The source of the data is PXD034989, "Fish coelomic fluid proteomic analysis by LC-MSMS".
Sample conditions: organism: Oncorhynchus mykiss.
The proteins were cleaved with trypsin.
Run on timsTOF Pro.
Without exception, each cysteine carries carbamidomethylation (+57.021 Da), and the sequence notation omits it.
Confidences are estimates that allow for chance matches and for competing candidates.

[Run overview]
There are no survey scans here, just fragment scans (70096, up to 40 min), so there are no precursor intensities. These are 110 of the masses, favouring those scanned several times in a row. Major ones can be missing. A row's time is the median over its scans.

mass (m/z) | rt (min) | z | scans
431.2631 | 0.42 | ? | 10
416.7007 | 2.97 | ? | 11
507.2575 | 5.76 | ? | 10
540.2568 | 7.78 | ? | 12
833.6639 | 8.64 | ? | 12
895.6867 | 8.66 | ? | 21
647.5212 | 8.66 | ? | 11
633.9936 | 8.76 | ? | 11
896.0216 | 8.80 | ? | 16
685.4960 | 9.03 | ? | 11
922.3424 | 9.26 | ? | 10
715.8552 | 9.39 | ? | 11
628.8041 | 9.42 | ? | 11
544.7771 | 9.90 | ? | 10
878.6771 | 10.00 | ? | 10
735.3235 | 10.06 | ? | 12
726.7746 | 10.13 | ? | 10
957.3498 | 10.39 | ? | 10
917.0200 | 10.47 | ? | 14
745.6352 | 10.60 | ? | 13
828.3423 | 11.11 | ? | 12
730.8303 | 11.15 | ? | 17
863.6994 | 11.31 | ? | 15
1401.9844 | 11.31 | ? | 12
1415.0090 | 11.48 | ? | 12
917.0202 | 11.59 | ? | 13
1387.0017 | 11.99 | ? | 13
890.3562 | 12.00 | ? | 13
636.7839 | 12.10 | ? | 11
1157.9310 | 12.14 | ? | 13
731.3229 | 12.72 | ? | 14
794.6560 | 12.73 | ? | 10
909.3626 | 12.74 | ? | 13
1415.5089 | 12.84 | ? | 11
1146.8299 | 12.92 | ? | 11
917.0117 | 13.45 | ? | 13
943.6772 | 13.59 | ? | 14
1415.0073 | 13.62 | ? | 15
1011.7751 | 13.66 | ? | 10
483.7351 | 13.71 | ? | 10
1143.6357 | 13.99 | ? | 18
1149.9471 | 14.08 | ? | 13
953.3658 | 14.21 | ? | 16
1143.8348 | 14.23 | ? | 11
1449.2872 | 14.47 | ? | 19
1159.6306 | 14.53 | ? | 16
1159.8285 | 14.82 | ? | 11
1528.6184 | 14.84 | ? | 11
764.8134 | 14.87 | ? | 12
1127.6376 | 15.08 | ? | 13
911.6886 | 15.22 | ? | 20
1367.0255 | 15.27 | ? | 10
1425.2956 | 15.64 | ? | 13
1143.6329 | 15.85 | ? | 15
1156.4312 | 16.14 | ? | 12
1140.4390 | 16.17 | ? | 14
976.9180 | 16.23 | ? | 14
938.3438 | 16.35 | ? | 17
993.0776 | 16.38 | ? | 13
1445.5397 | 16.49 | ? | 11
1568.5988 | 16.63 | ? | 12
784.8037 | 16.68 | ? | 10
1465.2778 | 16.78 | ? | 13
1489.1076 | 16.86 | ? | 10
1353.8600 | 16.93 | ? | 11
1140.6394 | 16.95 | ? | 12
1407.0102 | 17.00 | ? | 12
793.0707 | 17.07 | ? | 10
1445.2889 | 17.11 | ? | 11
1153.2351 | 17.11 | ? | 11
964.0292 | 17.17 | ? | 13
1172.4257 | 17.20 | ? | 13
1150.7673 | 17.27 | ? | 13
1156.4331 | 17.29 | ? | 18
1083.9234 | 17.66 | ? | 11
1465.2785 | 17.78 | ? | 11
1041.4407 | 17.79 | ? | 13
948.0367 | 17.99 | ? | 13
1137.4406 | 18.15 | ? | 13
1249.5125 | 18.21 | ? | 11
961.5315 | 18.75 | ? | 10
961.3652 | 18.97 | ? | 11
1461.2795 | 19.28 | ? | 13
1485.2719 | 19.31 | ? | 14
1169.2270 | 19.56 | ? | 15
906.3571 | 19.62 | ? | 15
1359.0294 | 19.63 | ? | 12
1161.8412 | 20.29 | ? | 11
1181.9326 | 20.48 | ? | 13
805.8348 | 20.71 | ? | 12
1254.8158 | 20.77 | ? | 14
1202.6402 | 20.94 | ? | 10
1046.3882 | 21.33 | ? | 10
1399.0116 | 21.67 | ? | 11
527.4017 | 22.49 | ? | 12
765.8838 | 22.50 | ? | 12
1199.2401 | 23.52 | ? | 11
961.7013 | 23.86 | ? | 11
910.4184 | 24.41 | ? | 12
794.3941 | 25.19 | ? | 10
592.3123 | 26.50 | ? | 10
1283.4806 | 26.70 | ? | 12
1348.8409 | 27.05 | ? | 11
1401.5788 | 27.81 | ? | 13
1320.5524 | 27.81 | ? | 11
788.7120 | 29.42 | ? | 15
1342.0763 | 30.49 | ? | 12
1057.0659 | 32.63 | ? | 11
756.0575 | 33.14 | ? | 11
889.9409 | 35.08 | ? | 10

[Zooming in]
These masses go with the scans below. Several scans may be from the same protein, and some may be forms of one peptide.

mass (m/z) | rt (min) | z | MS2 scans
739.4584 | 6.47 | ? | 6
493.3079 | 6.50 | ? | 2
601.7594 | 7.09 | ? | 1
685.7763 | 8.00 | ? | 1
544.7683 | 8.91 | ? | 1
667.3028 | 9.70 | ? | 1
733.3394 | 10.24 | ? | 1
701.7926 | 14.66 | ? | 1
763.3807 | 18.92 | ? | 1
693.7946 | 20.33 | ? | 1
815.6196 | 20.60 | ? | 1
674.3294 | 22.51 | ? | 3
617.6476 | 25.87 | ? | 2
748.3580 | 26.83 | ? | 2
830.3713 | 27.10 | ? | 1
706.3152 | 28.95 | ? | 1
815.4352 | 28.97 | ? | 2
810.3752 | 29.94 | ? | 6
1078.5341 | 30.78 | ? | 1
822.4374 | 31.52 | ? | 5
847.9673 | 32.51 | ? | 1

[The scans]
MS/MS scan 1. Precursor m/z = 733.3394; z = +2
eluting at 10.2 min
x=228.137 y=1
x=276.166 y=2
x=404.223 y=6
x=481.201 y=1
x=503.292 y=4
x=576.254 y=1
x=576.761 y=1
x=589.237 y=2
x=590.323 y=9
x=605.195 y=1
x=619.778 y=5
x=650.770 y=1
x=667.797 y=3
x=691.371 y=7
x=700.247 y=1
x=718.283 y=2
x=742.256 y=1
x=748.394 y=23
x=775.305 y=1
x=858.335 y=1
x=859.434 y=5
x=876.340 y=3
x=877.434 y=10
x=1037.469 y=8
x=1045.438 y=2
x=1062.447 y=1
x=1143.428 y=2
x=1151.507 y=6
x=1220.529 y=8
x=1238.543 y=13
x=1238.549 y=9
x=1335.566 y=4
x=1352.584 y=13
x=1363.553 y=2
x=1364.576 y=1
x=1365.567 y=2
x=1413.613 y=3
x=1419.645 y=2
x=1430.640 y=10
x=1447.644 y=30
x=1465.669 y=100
Likeliest peptide: INSNCEGTSVQTR
Assignment confidence: 99%
Assignments: b2 = 228.14 | y2 = 276.17 | y3 = 404.22 | y4 = 503.29 | y10 2+ = 576.25 | y10 2+ isotope = 576.76 | b5 = 589.24 | y5 = 590.32 | y11 2+ = 619.78 | y12-H2O 2+ = 667.80 | y6 = 691.37 | b6 = 718.28 | y7 = 748.39 | b7 = 775.31 | b8-H2O = 858.34 | y8-H2O = 859.43 | b8 = 876.34 | y8 = 877.43 | y9 = 1037.47 | b10-NH3 = 1045.44 | b10 = 1062.45 | y10 = 1151.51 | y11-H2O = 1220.53 | y11 = 1238.54 | y12-NH3 = 1335.57 | y12 = 1352.58 | precursor = 1465.67

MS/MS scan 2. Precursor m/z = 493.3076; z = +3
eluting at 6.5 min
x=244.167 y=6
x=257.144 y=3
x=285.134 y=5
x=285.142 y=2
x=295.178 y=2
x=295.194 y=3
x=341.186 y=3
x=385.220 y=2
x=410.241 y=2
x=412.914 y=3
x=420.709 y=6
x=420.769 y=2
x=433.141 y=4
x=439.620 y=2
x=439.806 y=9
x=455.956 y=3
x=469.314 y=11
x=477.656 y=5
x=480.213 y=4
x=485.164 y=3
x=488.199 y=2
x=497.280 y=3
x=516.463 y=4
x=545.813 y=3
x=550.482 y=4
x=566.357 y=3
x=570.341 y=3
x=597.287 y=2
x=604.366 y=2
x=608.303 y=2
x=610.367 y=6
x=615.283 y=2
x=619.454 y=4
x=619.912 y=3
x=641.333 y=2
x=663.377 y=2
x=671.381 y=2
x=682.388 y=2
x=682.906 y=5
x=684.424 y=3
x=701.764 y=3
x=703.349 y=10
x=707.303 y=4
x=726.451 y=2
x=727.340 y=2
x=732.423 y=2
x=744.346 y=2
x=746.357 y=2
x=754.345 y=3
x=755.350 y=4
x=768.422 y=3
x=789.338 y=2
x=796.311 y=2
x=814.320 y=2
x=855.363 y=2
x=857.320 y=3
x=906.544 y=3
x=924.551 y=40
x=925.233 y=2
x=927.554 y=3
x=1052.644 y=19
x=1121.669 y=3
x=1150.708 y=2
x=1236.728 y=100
Likeliest peptide: IKPSKPTEKPKPK
Assignment confidence: 99%
Assignments: y2 = 244.17 | int. PSKP = 410.24 | y11 3+ = 412.91 | y4 = 469.31 | y10 2+ = 570.34 | y6 = 726.45 | y8-H2O = 906.54 | y8 = 924.55 | y9 = 1052.64 | y10-H2O = 1121.67 | y11 = 1236.73

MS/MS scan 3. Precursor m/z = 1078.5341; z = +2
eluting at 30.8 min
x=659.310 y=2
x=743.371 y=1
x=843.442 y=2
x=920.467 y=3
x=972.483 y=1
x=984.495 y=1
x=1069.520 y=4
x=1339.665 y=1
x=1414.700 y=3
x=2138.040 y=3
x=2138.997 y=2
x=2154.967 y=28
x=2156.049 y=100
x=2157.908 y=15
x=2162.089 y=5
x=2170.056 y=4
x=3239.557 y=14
Likeliest peptide: STQPNTLTDINQALGTDNPR
Assignment confidence: 90%
Assignments: y6 = 659.31 | y8 = 843.44 | y17 2+ = 920.47 | y18 2+ = 984.50 | y13 = 1414.70

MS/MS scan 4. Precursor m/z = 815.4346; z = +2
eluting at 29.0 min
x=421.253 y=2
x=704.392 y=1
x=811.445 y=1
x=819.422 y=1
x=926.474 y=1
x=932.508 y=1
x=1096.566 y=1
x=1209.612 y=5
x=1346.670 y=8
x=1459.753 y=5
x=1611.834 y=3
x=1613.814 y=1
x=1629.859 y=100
Likeliest peptide: AVLHNYIDDTITVR
Assignment confidence: 90%
Assignments: b4 = 421.25 | y6 = 704.39 | b7 = 811.45 | y7 = 819.42 | b8 = 926.47 | y8 = 932.51 | y10 = 1209.61 | y11 = 1346.67 | y12 = 1459.75 | precursor = 1629.86

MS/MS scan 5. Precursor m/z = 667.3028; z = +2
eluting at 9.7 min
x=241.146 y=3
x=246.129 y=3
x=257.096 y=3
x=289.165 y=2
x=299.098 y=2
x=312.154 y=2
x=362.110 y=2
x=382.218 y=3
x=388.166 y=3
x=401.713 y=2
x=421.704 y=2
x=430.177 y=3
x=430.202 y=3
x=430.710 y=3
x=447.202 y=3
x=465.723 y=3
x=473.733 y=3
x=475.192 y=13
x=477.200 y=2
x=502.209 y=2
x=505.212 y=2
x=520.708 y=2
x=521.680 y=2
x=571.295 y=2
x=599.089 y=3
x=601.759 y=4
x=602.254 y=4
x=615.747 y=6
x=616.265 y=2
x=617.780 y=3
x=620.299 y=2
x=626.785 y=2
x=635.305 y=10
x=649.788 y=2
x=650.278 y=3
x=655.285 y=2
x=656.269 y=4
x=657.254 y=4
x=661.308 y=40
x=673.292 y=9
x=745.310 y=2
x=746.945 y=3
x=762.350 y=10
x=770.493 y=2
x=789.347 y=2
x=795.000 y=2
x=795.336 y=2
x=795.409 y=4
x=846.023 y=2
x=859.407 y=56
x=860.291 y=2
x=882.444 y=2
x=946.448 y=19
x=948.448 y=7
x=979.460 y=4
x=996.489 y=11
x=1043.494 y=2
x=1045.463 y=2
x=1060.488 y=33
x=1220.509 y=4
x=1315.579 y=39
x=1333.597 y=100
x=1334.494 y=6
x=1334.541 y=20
Likeliest peptide: LCNSPTPQM[+15.9949]GGR
Assignment confidence: 99%
Assignments: a2 = 246.13 | y3 = 289.17 | int. CNS = 362.11 | b3 = 388.17 | int. PQM[+15.9949]G = 430.18 | y8 2+ = 430.20 | a4 = 447.20 | y9 2+ = 473.73 | b4 = 475.19 | y11-H2O 2+ = 601.76 | y11-NH3 2+ = 602.25 | precursor-CH4SO 2+ = 635.31 | b6-H2O = 655.29 | b6-NH3 = 656.27 | y6 = 661.31 | b6 = 673.29 | y7 = 762.35 | y8-CH4SO = 795.41 | y8 = 859.41 | y9-CH4SO = 882.44 | y9 = 946.45 | y10-CH4SO = 996.49 | b9 = 1045.46 | y10 = 1060.49 | y11 = 1220.51 | precursor = 1333.60

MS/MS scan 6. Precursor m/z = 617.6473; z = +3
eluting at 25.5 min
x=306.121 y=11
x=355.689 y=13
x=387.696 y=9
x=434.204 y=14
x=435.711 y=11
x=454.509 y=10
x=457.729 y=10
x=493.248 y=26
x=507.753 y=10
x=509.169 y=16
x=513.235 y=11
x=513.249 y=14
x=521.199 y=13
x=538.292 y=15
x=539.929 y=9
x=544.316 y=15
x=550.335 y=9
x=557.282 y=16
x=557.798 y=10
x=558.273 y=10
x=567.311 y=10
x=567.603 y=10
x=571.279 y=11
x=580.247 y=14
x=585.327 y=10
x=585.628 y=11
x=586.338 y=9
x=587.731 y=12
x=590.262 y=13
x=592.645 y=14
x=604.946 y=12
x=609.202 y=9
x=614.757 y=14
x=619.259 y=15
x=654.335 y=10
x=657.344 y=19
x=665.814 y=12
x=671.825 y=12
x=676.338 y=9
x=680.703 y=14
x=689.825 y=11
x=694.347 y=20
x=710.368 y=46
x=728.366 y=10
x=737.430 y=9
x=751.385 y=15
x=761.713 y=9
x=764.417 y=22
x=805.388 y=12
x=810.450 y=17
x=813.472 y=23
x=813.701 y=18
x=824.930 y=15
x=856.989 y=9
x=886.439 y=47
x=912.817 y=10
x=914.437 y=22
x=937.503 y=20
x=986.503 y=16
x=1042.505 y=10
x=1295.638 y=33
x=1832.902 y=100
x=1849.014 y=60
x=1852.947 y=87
Likeliest peptide: DSPLPVTVQHASATANDK
Assignment confidence: 60%
Other possibilities: something unlisted - 40%
Assignments: y9 2+ = 457.73 | y10-NH3 2+ = 513.24 | y11 2+ = 571.28 | b14-NH3 2+ = 694.35 | b7 = 710.37 | y16 2+ = 824.93 | y9 = 914.44 | b9 = 937.50 | y10 = 1042.51

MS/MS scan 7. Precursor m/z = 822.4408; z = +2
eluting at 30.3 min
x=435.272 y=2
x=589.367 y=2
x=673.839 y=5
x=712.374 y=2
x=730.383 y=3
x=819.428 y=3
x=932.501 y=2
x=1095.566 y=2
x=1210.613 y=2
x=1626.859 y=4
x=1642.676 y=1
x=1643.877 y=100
Likeliest peptide: AILHNYIDDTITVR
Assignment confidence: 99%
Assignments: b4 = 435.27 | y5 = 589.37 | y11 2+ = 673.84 | b6 = 712.37 | y12 2+ = 730.38 | y7 = 819.43 | y8 = 932.50 | y9 = 1095.57 | precursor = 1643.88

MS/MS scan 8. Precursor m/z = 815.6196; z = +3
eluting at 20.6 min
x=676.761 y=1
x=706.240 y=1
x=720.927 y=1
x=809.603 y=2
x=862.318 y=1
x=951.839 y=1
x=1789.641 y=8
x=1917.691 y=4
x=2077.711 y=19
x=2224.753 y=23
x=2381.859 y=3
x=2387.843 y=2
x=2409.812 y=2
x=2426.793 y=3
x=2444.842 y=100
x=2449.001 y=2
Likeliest peptide: GYM[+15.9949]CQCDYDCLTHEECCK
Assignment confidence: 90%
Assignments: precursor-H2O 3+ = 809.60 | y6 = 862.32 | y13 = 1789.64 | y14 = 1917.69 | y15 = 2077.71 | y16 = 2224.75 | y17 = 2387.84 | precursor = 2444.84

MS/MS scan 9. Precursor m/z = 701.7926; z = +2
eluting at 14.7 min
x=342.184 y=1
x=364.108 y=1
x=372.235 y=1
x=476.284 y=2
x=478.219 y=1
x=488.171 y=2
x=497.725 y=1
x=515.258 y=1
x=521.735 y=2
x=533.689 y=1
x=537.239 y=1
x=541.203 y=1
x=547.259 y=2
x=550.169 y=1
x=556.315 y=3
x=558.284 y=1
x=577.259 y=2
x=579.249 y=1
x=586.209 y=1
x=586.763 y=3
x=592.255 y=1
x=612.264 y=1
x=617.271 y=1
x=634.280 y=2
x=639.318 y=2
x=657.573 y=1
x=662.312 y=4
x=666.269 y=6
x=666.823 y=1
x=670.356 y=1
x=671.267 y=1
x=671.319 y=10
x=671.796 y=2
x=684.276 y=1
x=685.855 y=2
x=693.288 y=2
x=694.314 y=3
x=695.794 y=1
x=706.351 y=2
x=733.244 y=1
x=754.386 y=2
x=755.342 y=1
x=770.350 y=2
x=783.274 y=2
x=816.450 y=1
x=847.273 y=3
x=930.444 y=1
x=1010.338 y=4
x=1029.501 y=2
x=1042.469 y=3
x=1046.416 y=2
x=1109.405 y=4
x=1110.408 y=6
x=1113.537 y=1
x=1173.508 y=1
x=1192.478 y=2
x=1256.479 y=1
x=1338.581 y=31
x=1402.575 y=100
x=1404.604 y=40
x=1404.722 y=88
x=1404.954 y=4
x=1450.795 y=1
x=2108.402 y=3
Likeliest peptide: ACESHM[+15.9949]DYVFK
Assignment confidence: 90%
Assignments: y7 2+ = 478.22 | y8 2+ = 521.74 | y4 = 556.32 | y9-H2O 2+ = 577.26 | y10-CH4SO 2+ = 634.28 | y10 2+ = 666.27 | b7-CH4SO = 783.27 | b7 = 847.27 | b8 = 1010.34 | y8 = 1042.47 | b9 = 1109.41 | b10-CH4SO = 1192.48 | b10 = 1256.48 | precursor = 1402.58

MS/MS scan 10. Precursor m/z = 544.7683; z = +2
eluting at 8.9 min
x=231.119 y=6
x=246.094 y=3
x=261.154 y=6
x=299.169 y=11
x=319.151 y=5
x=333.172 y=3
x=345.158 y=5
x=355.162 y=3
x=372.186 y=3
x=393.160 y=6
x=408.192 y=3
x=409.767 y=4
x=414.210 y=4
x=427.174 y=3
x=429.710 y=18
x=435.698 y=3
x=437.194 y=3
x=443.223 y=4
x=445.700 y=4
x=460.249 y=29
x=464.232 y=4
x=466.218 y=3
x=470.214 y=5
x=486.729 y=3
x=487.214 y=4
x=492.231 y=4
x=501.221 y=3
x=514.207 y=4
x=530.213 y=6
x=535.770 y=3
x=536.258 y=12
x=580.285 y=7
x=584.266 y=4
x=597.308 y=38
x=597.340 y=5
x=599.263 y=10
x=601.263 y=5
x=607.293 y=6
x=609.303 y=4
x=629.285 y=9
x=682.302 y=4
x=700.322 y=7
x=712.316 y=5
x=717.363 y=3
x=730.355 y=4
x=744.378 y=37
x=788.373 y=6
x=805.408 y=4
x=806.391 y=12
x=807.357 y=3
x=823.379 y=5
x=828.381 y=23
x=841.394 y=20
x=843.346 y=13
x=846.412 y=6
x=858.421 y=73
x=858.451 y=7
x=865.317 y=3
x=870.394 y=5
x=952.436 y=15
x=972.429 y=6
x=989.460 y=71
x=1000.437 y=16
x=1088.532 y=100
Likeliest peptide: VMNFHAQNK
Assignment confidence: 99%
Assignments: b2 = 231.12 | y2 = 261.15 | b3 = 345.16 | y3-NH3 = 372.19 | int. MNF = 393.16 | y7 2+ = 429.71 | y4-NH3 = 443.22 | y4 = 460.25 | a4 = 464.23 | int. NFHA = 470.21 | b4 = 492.23 | precursor-NH3 2+ = 536.26 | y5-NH3 = 580.29 | y5 = 597.31 | b5 = 629.29 | b6 = 700.32 | y6 = 744.38 | b7 = 828.38 | y7-NH3 = 841.39 | y7 = 858.42 | y8-NH3 = 972.43 | y8 = 989.46 | precursor = 1088.53

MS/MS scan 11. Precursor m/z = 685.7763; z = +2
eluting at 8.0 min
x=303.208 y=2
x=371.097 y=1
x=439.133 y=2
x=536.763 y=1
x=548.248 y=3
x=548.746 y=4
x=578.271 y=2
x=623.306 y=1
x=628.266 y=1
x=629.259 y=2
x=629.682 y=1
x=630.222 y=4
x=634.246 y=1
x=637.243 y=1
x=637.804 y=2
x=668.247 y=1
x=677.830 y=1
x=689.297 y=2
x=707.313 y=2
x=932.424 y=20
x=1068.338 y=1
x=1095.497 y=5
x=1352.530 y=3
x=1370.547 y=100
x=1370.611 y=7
Likeliest peptide: DCYPQECDKR
Assignment confidence: 99%
Assignments: b3 = 439.13 | y8 2+ = 548.25 | y8 2+ isotope = 548.75 | y4 = 578.27 | y9 2+ = 628.27 | int. PQECD = 630.22 | y5-H2O = 689.30 | y5 = 707.31 | y7 = 932.42 | b8 = 1068.34 | y8 = 1095.50 | precursor = 1370.55

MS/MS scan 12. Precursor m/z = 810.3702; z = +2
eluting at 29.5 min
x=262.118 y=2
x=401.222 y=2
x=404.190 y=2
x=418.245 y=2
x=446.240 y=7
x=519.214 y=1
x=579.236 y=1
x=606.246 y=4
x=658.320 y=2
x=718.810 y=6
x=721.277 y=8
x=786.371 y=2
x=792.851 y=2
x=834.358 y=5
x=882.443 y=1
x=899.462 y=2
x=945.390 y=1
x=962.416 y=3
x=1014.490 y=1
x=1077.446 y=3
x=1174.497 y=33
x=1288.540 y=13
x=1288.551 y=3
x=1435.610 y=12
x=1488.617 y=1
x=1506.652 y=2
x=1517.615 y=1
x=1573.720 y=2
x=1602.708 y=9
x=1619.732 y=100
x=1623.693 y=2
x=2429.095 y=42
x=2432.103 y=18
Likeliest peptide: LAFNPDQLDSDGDGR
Assignment confidence: 95%
Assignments: y4 = 404.19 | a4 = 418.25 | b4 = 446.24 | y5 = 519.21 | y11-NH3 2+ = 579.24 | y6 = 606.25 | b6 = 658.32 | y7 = 721.28 | b7 = 786.37 | y8 = 834.36 | b8-NH3 = 882.44 | b8 = 899.46 | y9-NH3 = 945.39 | y9 = 962.42 | b9 = 1014.49 | y10 = 1077.45 | y11 = 1174.50 | y12 = 1288.54 | y13 = 1435.61 | y14 = 1506.65 | precursor = 1619.73

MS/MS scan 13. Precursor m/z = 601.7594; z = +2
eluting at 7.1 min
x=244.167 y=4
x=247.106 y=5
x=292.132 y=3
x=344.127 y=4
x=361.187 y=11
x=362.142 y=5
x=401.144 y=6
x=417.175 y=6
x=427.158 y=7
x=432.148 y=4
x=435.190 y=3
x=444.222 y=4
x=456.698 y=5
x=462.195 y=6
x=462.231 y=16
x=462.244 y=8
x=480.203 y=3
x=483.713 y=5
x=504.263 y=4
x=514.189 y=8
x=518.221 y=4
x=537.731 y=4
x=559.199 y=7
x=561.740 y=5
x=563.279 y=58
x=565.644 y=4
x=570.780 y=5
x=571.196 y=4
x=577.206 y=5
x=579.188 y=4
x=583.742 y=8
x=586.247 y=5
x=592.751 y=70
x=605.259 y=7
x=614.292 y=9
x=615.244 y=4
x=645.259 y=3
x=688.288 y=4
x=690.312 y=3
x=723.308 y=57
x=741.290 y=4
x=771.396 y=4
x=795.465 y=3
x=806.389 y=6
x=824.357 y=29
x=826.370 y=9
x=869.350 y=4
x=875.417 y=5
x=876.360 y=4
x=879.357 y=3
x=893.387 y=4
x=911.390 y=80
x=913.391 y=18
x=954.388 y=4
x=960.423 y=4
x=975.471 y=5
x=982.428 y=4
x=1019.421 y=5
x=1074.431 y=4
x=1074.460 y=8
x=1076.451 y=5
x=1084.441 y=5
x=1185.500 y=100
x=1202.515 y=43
Likeliest peptide: QYSTCTTEGR
Assignment confidence: 99%
Assignments: b2 = 292.13 | y3 = 361.19 | y4-H2O = 444.22 | b4-H2O = 462.20 | y4 = 462.23 | b4 = 480.20 | y9 2+ = 537.73 | y5 = 563.28 | precursor-H2O 2+ = 592.75 | y6 = 723.31 | b6 = 741.29 | y7 = 824.36 | y8-H2O = 893.39 | y8 = 911.39 | y9 = 1074.46 | precursor = 1202.52

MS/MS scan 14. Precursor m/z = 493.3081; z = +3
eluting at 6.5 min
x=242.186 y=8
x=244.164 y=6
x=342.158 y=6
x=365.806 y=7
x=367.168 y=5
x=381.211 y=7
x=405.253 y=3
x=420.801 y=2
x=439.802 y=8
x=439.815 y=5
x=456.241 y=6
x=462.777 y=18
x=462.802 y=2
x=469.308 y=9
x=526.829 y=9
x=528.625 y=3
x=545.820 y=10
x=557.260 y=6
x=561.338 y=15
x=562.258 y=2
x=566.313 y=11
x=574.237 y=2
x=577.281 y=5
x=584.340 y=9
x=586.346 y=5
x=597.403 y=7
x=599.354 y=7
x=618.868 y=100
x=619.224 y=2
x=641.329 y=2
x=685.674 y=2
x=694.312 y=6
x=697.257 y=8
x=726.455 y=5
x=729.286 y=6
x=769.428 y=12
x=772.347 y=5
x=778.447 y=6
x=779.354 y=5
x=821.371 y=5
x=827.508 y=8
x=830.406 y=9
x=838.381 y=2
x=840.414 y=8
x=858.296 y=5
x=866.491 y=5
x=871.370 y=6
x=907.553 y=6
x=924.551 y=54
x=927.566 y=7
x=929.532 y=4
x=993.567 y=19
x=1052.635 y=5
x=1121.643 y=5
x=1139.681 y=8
Same precursor as scan 2 and at about the same time. Shared peaks include scan 2's y2, y4, y6, y8 and y9.
Likeliest peptide: IKPSKPTEKPKPK
Assignment confidence: 99%
Assignments: b2 = 242.19 | y2 = 244.16 | y7-H2O 2+ = 405.25 | int. KPTE = 456.24 | y8 2+ = 462.78 | y4 = 469.31 | y9 2+ = 526.83 | y10-H2O 2+ = 561.34 | y5 = 597.40 | y11 2+ = 618.87 | y6 = 726.46 | y7 = 827.51 | y8 = 924.55 | y9 = 1052.64 | y10 = 1139.68

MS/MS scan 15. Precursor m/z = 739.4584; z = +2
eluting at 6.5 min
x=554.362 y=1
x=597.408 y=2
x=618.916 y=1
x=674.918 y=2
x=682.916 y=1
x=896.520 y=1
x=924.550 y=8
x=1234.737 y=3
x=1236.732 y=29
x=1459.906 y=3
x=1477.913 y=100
Likeliest peptide: IKPSKPTEKPKPK
Assignment confidence: 90%
Assignments: b5 = 554.36 | y5 = 597.41 | y12 2+ = 682.92 | y8 = 924.55 | y11 = 1236.73 | precursor = 1477.91

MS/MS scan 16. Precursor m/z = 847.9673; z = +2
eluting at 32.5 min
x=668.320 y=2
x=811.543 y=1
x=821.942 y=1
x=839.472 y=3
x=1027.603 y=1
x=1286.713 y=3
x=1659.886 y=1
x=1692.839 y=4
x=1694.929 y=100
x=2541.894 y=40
Likeliest peptide: THGICVSEPLTLIVR
Assignment confidence: 60%
Other possibilities: something unlisted - 40%
Assignments: b6 = 668.32 | y7 = 811.54 | y9 = 1027.60 | y11 = 1286.71 | precursor = 1694.93

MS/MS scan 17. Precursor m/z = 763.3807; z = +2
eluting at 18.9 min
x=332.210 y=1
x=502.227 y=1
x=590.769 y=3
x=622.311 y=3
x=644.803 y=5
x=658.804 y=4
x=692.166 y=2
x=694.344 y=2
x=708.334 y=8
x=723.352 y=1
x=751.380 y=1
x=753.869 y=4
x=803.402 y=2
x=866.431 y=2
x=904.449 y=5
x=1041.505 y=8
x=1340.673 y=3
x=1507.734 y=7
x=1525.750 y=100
Likeliest peptide: NALWHTGDTAGQVR
Assignment confidence: 90%
Assignments: b5 = 622.31 | b6 = 723.35 | y8 = 803.40 | y9 = 904.45 | y10 = 1041.51 | y12 = 1340.67 | precursor = 1525.75

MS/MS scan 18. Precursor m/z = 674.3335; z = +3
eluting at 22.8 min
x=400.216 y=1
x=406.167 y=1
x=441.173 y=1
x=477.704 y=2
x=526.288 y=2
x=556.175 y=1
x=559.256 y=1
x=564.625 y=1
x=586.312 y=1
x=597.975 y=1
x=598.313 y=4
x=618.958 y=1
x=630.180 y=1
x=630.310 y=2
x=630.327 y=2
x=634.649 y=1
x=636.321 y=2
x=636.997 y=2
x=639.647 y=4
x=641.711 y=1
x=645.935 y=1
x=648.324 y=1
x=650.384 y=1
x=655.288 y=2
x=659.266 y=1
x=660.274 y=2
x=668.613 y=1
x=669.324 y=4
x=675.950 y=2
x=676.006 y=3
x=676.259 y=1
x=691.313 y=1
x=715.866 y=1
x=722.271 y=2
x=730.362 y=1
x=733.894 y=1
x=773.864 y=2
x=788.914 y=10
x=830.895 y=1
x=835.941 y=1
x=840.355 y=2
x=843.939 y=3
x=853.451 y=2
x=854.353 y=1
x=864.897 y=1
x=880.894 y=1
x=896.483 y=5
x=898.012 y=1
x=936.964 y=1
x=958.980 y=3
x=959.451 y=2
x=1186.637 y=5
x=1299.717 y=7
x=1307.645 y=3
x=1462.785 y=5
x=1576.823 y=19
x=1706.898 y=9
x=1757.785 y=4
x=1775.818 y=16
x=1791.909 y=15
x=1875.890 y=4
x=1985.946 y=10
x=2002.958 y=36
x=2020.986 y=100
Likeliest peptide: DNSQNYIHIHIHSTDVK
Assignment confidence: 99%
Assignments: y7 2+ = 400.22 | int. HSTD = 441.17 | b8-H2O 2+ = 477.70 | y15 3+ = 597.98 | y6-NH3 = 669.32 | b6 = 722.27 | y13 2+ = 788.91 | b14 2+ = 830.90 | y14-H2O 2+ = 843.94 | y10 = 1186.64 | y11 = 1299.72 | y12 = 1462.79 | y13 = 1576.82 | b15-H2O = 1757.79 | b15 = 1775.82 | y15 = 1791.91 | precursor = 2020.99

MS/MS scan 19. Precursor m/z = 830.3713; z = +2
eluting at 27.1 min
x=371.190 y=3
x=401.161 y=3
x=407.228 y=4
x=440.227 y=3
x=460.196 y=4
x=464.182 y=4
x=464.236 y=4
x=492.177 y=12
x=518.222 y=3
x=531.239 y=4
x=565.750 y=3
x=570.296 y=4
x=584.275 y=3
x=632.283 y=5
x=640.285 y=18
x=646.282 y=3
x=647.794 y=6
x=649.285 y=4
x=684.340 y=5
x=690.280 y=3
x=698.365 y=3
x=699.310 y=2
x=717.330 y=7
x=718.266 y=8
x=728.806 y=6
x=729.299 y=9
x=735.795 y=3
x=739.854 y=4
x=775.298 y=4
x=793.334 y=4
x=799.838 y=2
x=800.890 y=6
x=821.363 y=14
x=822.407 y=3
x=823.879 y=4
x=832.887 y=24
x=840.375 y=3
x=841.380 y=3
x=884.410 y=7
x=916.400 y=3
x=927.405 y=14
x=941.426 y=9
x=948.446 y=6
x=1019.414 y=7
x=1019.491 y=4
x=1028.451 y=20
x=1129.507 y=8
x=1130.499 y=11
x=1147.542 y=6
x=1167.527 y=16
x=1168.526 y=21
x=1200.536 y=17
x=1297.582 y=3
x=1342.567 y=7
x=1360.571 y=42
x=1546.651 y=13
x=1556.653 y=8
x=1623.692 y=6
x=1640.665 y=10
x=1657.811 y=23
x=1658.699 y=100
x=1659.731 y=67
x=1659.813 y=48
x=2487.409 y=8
Likeliest peptide: LWCATTSNFDTDTK
Assignment confidence: 99%
Assignments: b3 = 460.20 | y4 = 464.24 | b4 = 531.24 | b5 = 632.28 | precursor-H2O 2+ = 821.36 | y7 = 840.38 | b8-H2O = 916.40 | y8 = 927.41 | y9 = 1028.45 | y10 = 1129.51 | y11 = 1200.54 | y12-H2O = 1342.57 | y12 = 1360.57 | y13 = 1546.65 | precursor = 1659.73

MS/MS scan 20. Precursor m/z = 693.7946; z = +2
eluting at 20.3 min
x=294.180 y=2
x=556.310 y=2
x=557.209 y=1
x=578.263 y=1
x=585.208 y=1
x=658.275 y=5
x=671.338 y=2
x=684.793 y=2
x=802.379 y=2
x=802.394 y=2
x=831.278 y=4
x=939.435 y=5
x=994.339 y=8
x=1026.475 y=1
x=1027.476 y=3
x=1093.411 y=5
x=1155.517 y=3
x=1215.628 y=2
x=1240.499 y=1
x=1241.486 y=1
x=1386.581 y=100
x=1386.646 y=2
Relative to scan 9, the neutral mass is about 16.00 Da lighter. Shared peaks include scan 9's y4. Moved by the same mass: that scan's b7 to 831.28, b8 to 994.34, b9 to 1093.41, b10 to 1240.50, y8 to 1026.48.
Likeliest peptide: ACESHMDYVFK
Assignment confidence: 99%
Assignments: y2 = 294.18 | y4 = 556.31 | a5 = 557.21 | y9 2+ = 578.26 | b5 = 585.21 | y10 2+ = 658.28 | y5 = 671.34 | precursor-H2O 2+ = 684.79 | y6 = 802.38 | b7 = 831.28 | y7 = 939.44 | b8 = 994.34 | y8 = 1026.48 | b9 = 1093.41 | y9 = 1155.52 | b10 = 1240.50 | precursor = 1386.58

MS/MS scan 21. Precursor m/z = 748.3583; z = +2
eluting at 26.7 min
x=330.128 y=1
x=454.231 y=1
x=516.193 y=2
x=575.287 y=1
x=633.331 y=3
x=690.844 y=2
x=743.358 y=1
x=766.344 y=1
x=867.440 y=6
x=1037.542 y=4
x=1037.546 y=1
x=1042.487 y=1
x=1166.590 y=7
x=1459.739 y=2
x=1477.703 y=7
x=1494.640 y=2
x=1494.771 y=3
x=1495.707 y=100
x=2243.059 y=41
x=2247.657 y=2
Likeliest peptide: DDVEGIHYLYGSK
Assignment confidence: 99%
Assignments: b3 = 330.13 | y4 = 454.23 | b5 = 516.19 | y10-NH3 2+ = 575.29 | y11 2+ = 633.33 | y12 2+ = 690.84 | b7 = 766.34 | y7 = 867.44 | y9 = 1037.54 | b9 = 1042.49 | y10 = 1166.59 | precursor = 1495.71

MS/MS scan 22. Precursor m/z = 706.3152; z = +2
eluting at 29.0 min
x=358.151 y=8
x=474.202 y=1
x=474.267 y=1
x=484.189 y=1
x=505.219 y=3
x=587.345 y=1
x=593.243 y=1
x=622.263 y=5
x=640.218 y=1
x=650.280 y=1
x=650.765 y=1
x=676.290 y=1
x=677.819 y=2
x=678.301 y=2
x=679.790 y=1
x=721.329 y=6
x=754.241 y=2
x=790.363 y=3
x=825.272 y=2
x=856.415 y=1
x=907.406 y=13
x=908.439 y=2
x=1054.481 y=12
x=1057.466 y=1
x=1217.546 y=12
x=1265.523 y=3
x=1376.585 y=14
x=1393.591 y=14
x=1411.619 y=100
Likeliest peptide: GHYFWVMDSNR
Assignment confidence: 99%
Assignments: b3 = 358.15 | y4-NH3 = 474.20 | b4 = 505.22 | y5 = 622.26 | y6 = 721.33 | b6 = 790.36 | y7 = 907.41 | y8 = 1054.48 | y9 = 1217.55 | precursor = 1411.62

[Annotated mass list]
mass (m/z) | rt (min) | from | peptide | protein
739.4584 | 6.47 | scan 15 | IKPSKPTEKPKPK | SMB domain-containing protein (A0A8C7PMM4)
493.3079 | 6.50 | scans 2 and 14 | IKPSKPTEKPKPK | SMB domain-containing protein (A0A8C7PMM4)
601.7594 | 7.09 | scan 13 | QYSTCTTEGR | mmp9
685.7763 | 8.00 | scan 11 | DCYPQECDKR | Thrombospondin-1 (A0A8C7SQ31)
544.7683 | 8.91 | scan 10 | VMNFHAQNK | Uncharacterized protein (A0A8C7TXY1)
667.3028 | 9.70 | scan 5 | LCNSPTPQM[+15.9949]GGR | Thrombospondin-1 (A0A8C7SQ31)
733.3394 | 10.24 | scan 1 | INSNCEGTSVQTR | Thrombospondin-1 (A0A8C7SQ31)
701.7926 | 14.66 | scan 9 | ACESHM[+15.9949]DYVFK | Uncharacterized protein (A0A8C7TXY1)
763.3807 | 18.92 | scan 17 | NALWHTGDTAGQVR | Thrombospondin-1 (A0A8C7SQ31)
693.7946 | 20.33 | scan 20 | ACESHMDYVFK | Uncharacterized protein (A0A8C7TXY1)
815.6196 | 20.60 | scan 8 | GYM[+15.9949]CQCDYDCLTHEECCK | a variant or close relative of SMB domain-containing protein (A0A8C7PMM4)
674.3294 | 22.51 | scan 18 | DNSQNYIHIHIHSTDVK | Uncharacterized protein (A0A8C7TXY1)
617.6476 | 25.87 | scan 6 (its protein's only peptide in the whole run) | DSPLPVTVQHASATANDK (uncertain) | TBC1 domain family member 8B (A0A8C2A2B9), if the peptide is right (rests on one peptide)
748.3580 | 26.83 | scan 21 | DDVEGIHYLYGSK | mmp9
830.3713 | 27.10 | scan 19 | LWCATTSNFDTDTK | mmp9
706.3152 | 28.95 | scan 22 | GHYFWVMDSNR | SMB domain-containing protein (A0A8C7PMM4)
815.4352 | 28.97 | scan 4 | AVLHNYIDDTITVR | Uncharacterized protein (A0A8C7TXY1)
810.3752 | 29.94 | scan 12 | LAFNPDQLDSDGDGR | Thrombospondin-1 (A0A8C7SQ31)
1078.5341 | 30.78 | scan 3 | STQPNTLTDINQALGTDNPR | SMB domain-containing protein (A0A8C7PMM4)
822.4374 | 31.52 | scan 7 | AILHNYIDDTITVR | a variant or close relative of Uncharacterized protein (A0A8C7TXY1)
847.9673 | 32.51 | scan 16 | THGICVSEPLTLIVR (uncertain) | Uncharacterized protein (A0A8C7TXY1), if the peptide is right

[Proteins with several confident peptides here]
- Scans 1, 5, 11, 12 and 17: 5 peptides of Thrombospondin-1 (LOC110505508, A0A8C7SQ31, Oncorhynchus mykiss). These scans cover residues 411-433, 463-474, 914-928 and 1080-1093 of its 1208 residues.
- Scans 2, 3, 8, 14, 15 and 22: 4 peptides of SMB domain-containing protein (A0A8C7PMM4, Oncorhynchus mykiss) or of its close relatives.
- Scans 4, 7, 9, 10, 18 and 20: 5 peptides of Uncharacterized protein (LOC100135918, A0A8C7TXY1, Oncorhynchus mykiss) or of its close relatives. Scan 16 may belong here too.
- Scans 13, 19 and 21: 3 peptides of Matrix metalloproteinase-9 (mmp9, A0A8K9XDA4, Oncorhynchus mykiss). These scans cover residues 247-256, 377-390 and 440-452 of its 681 residues.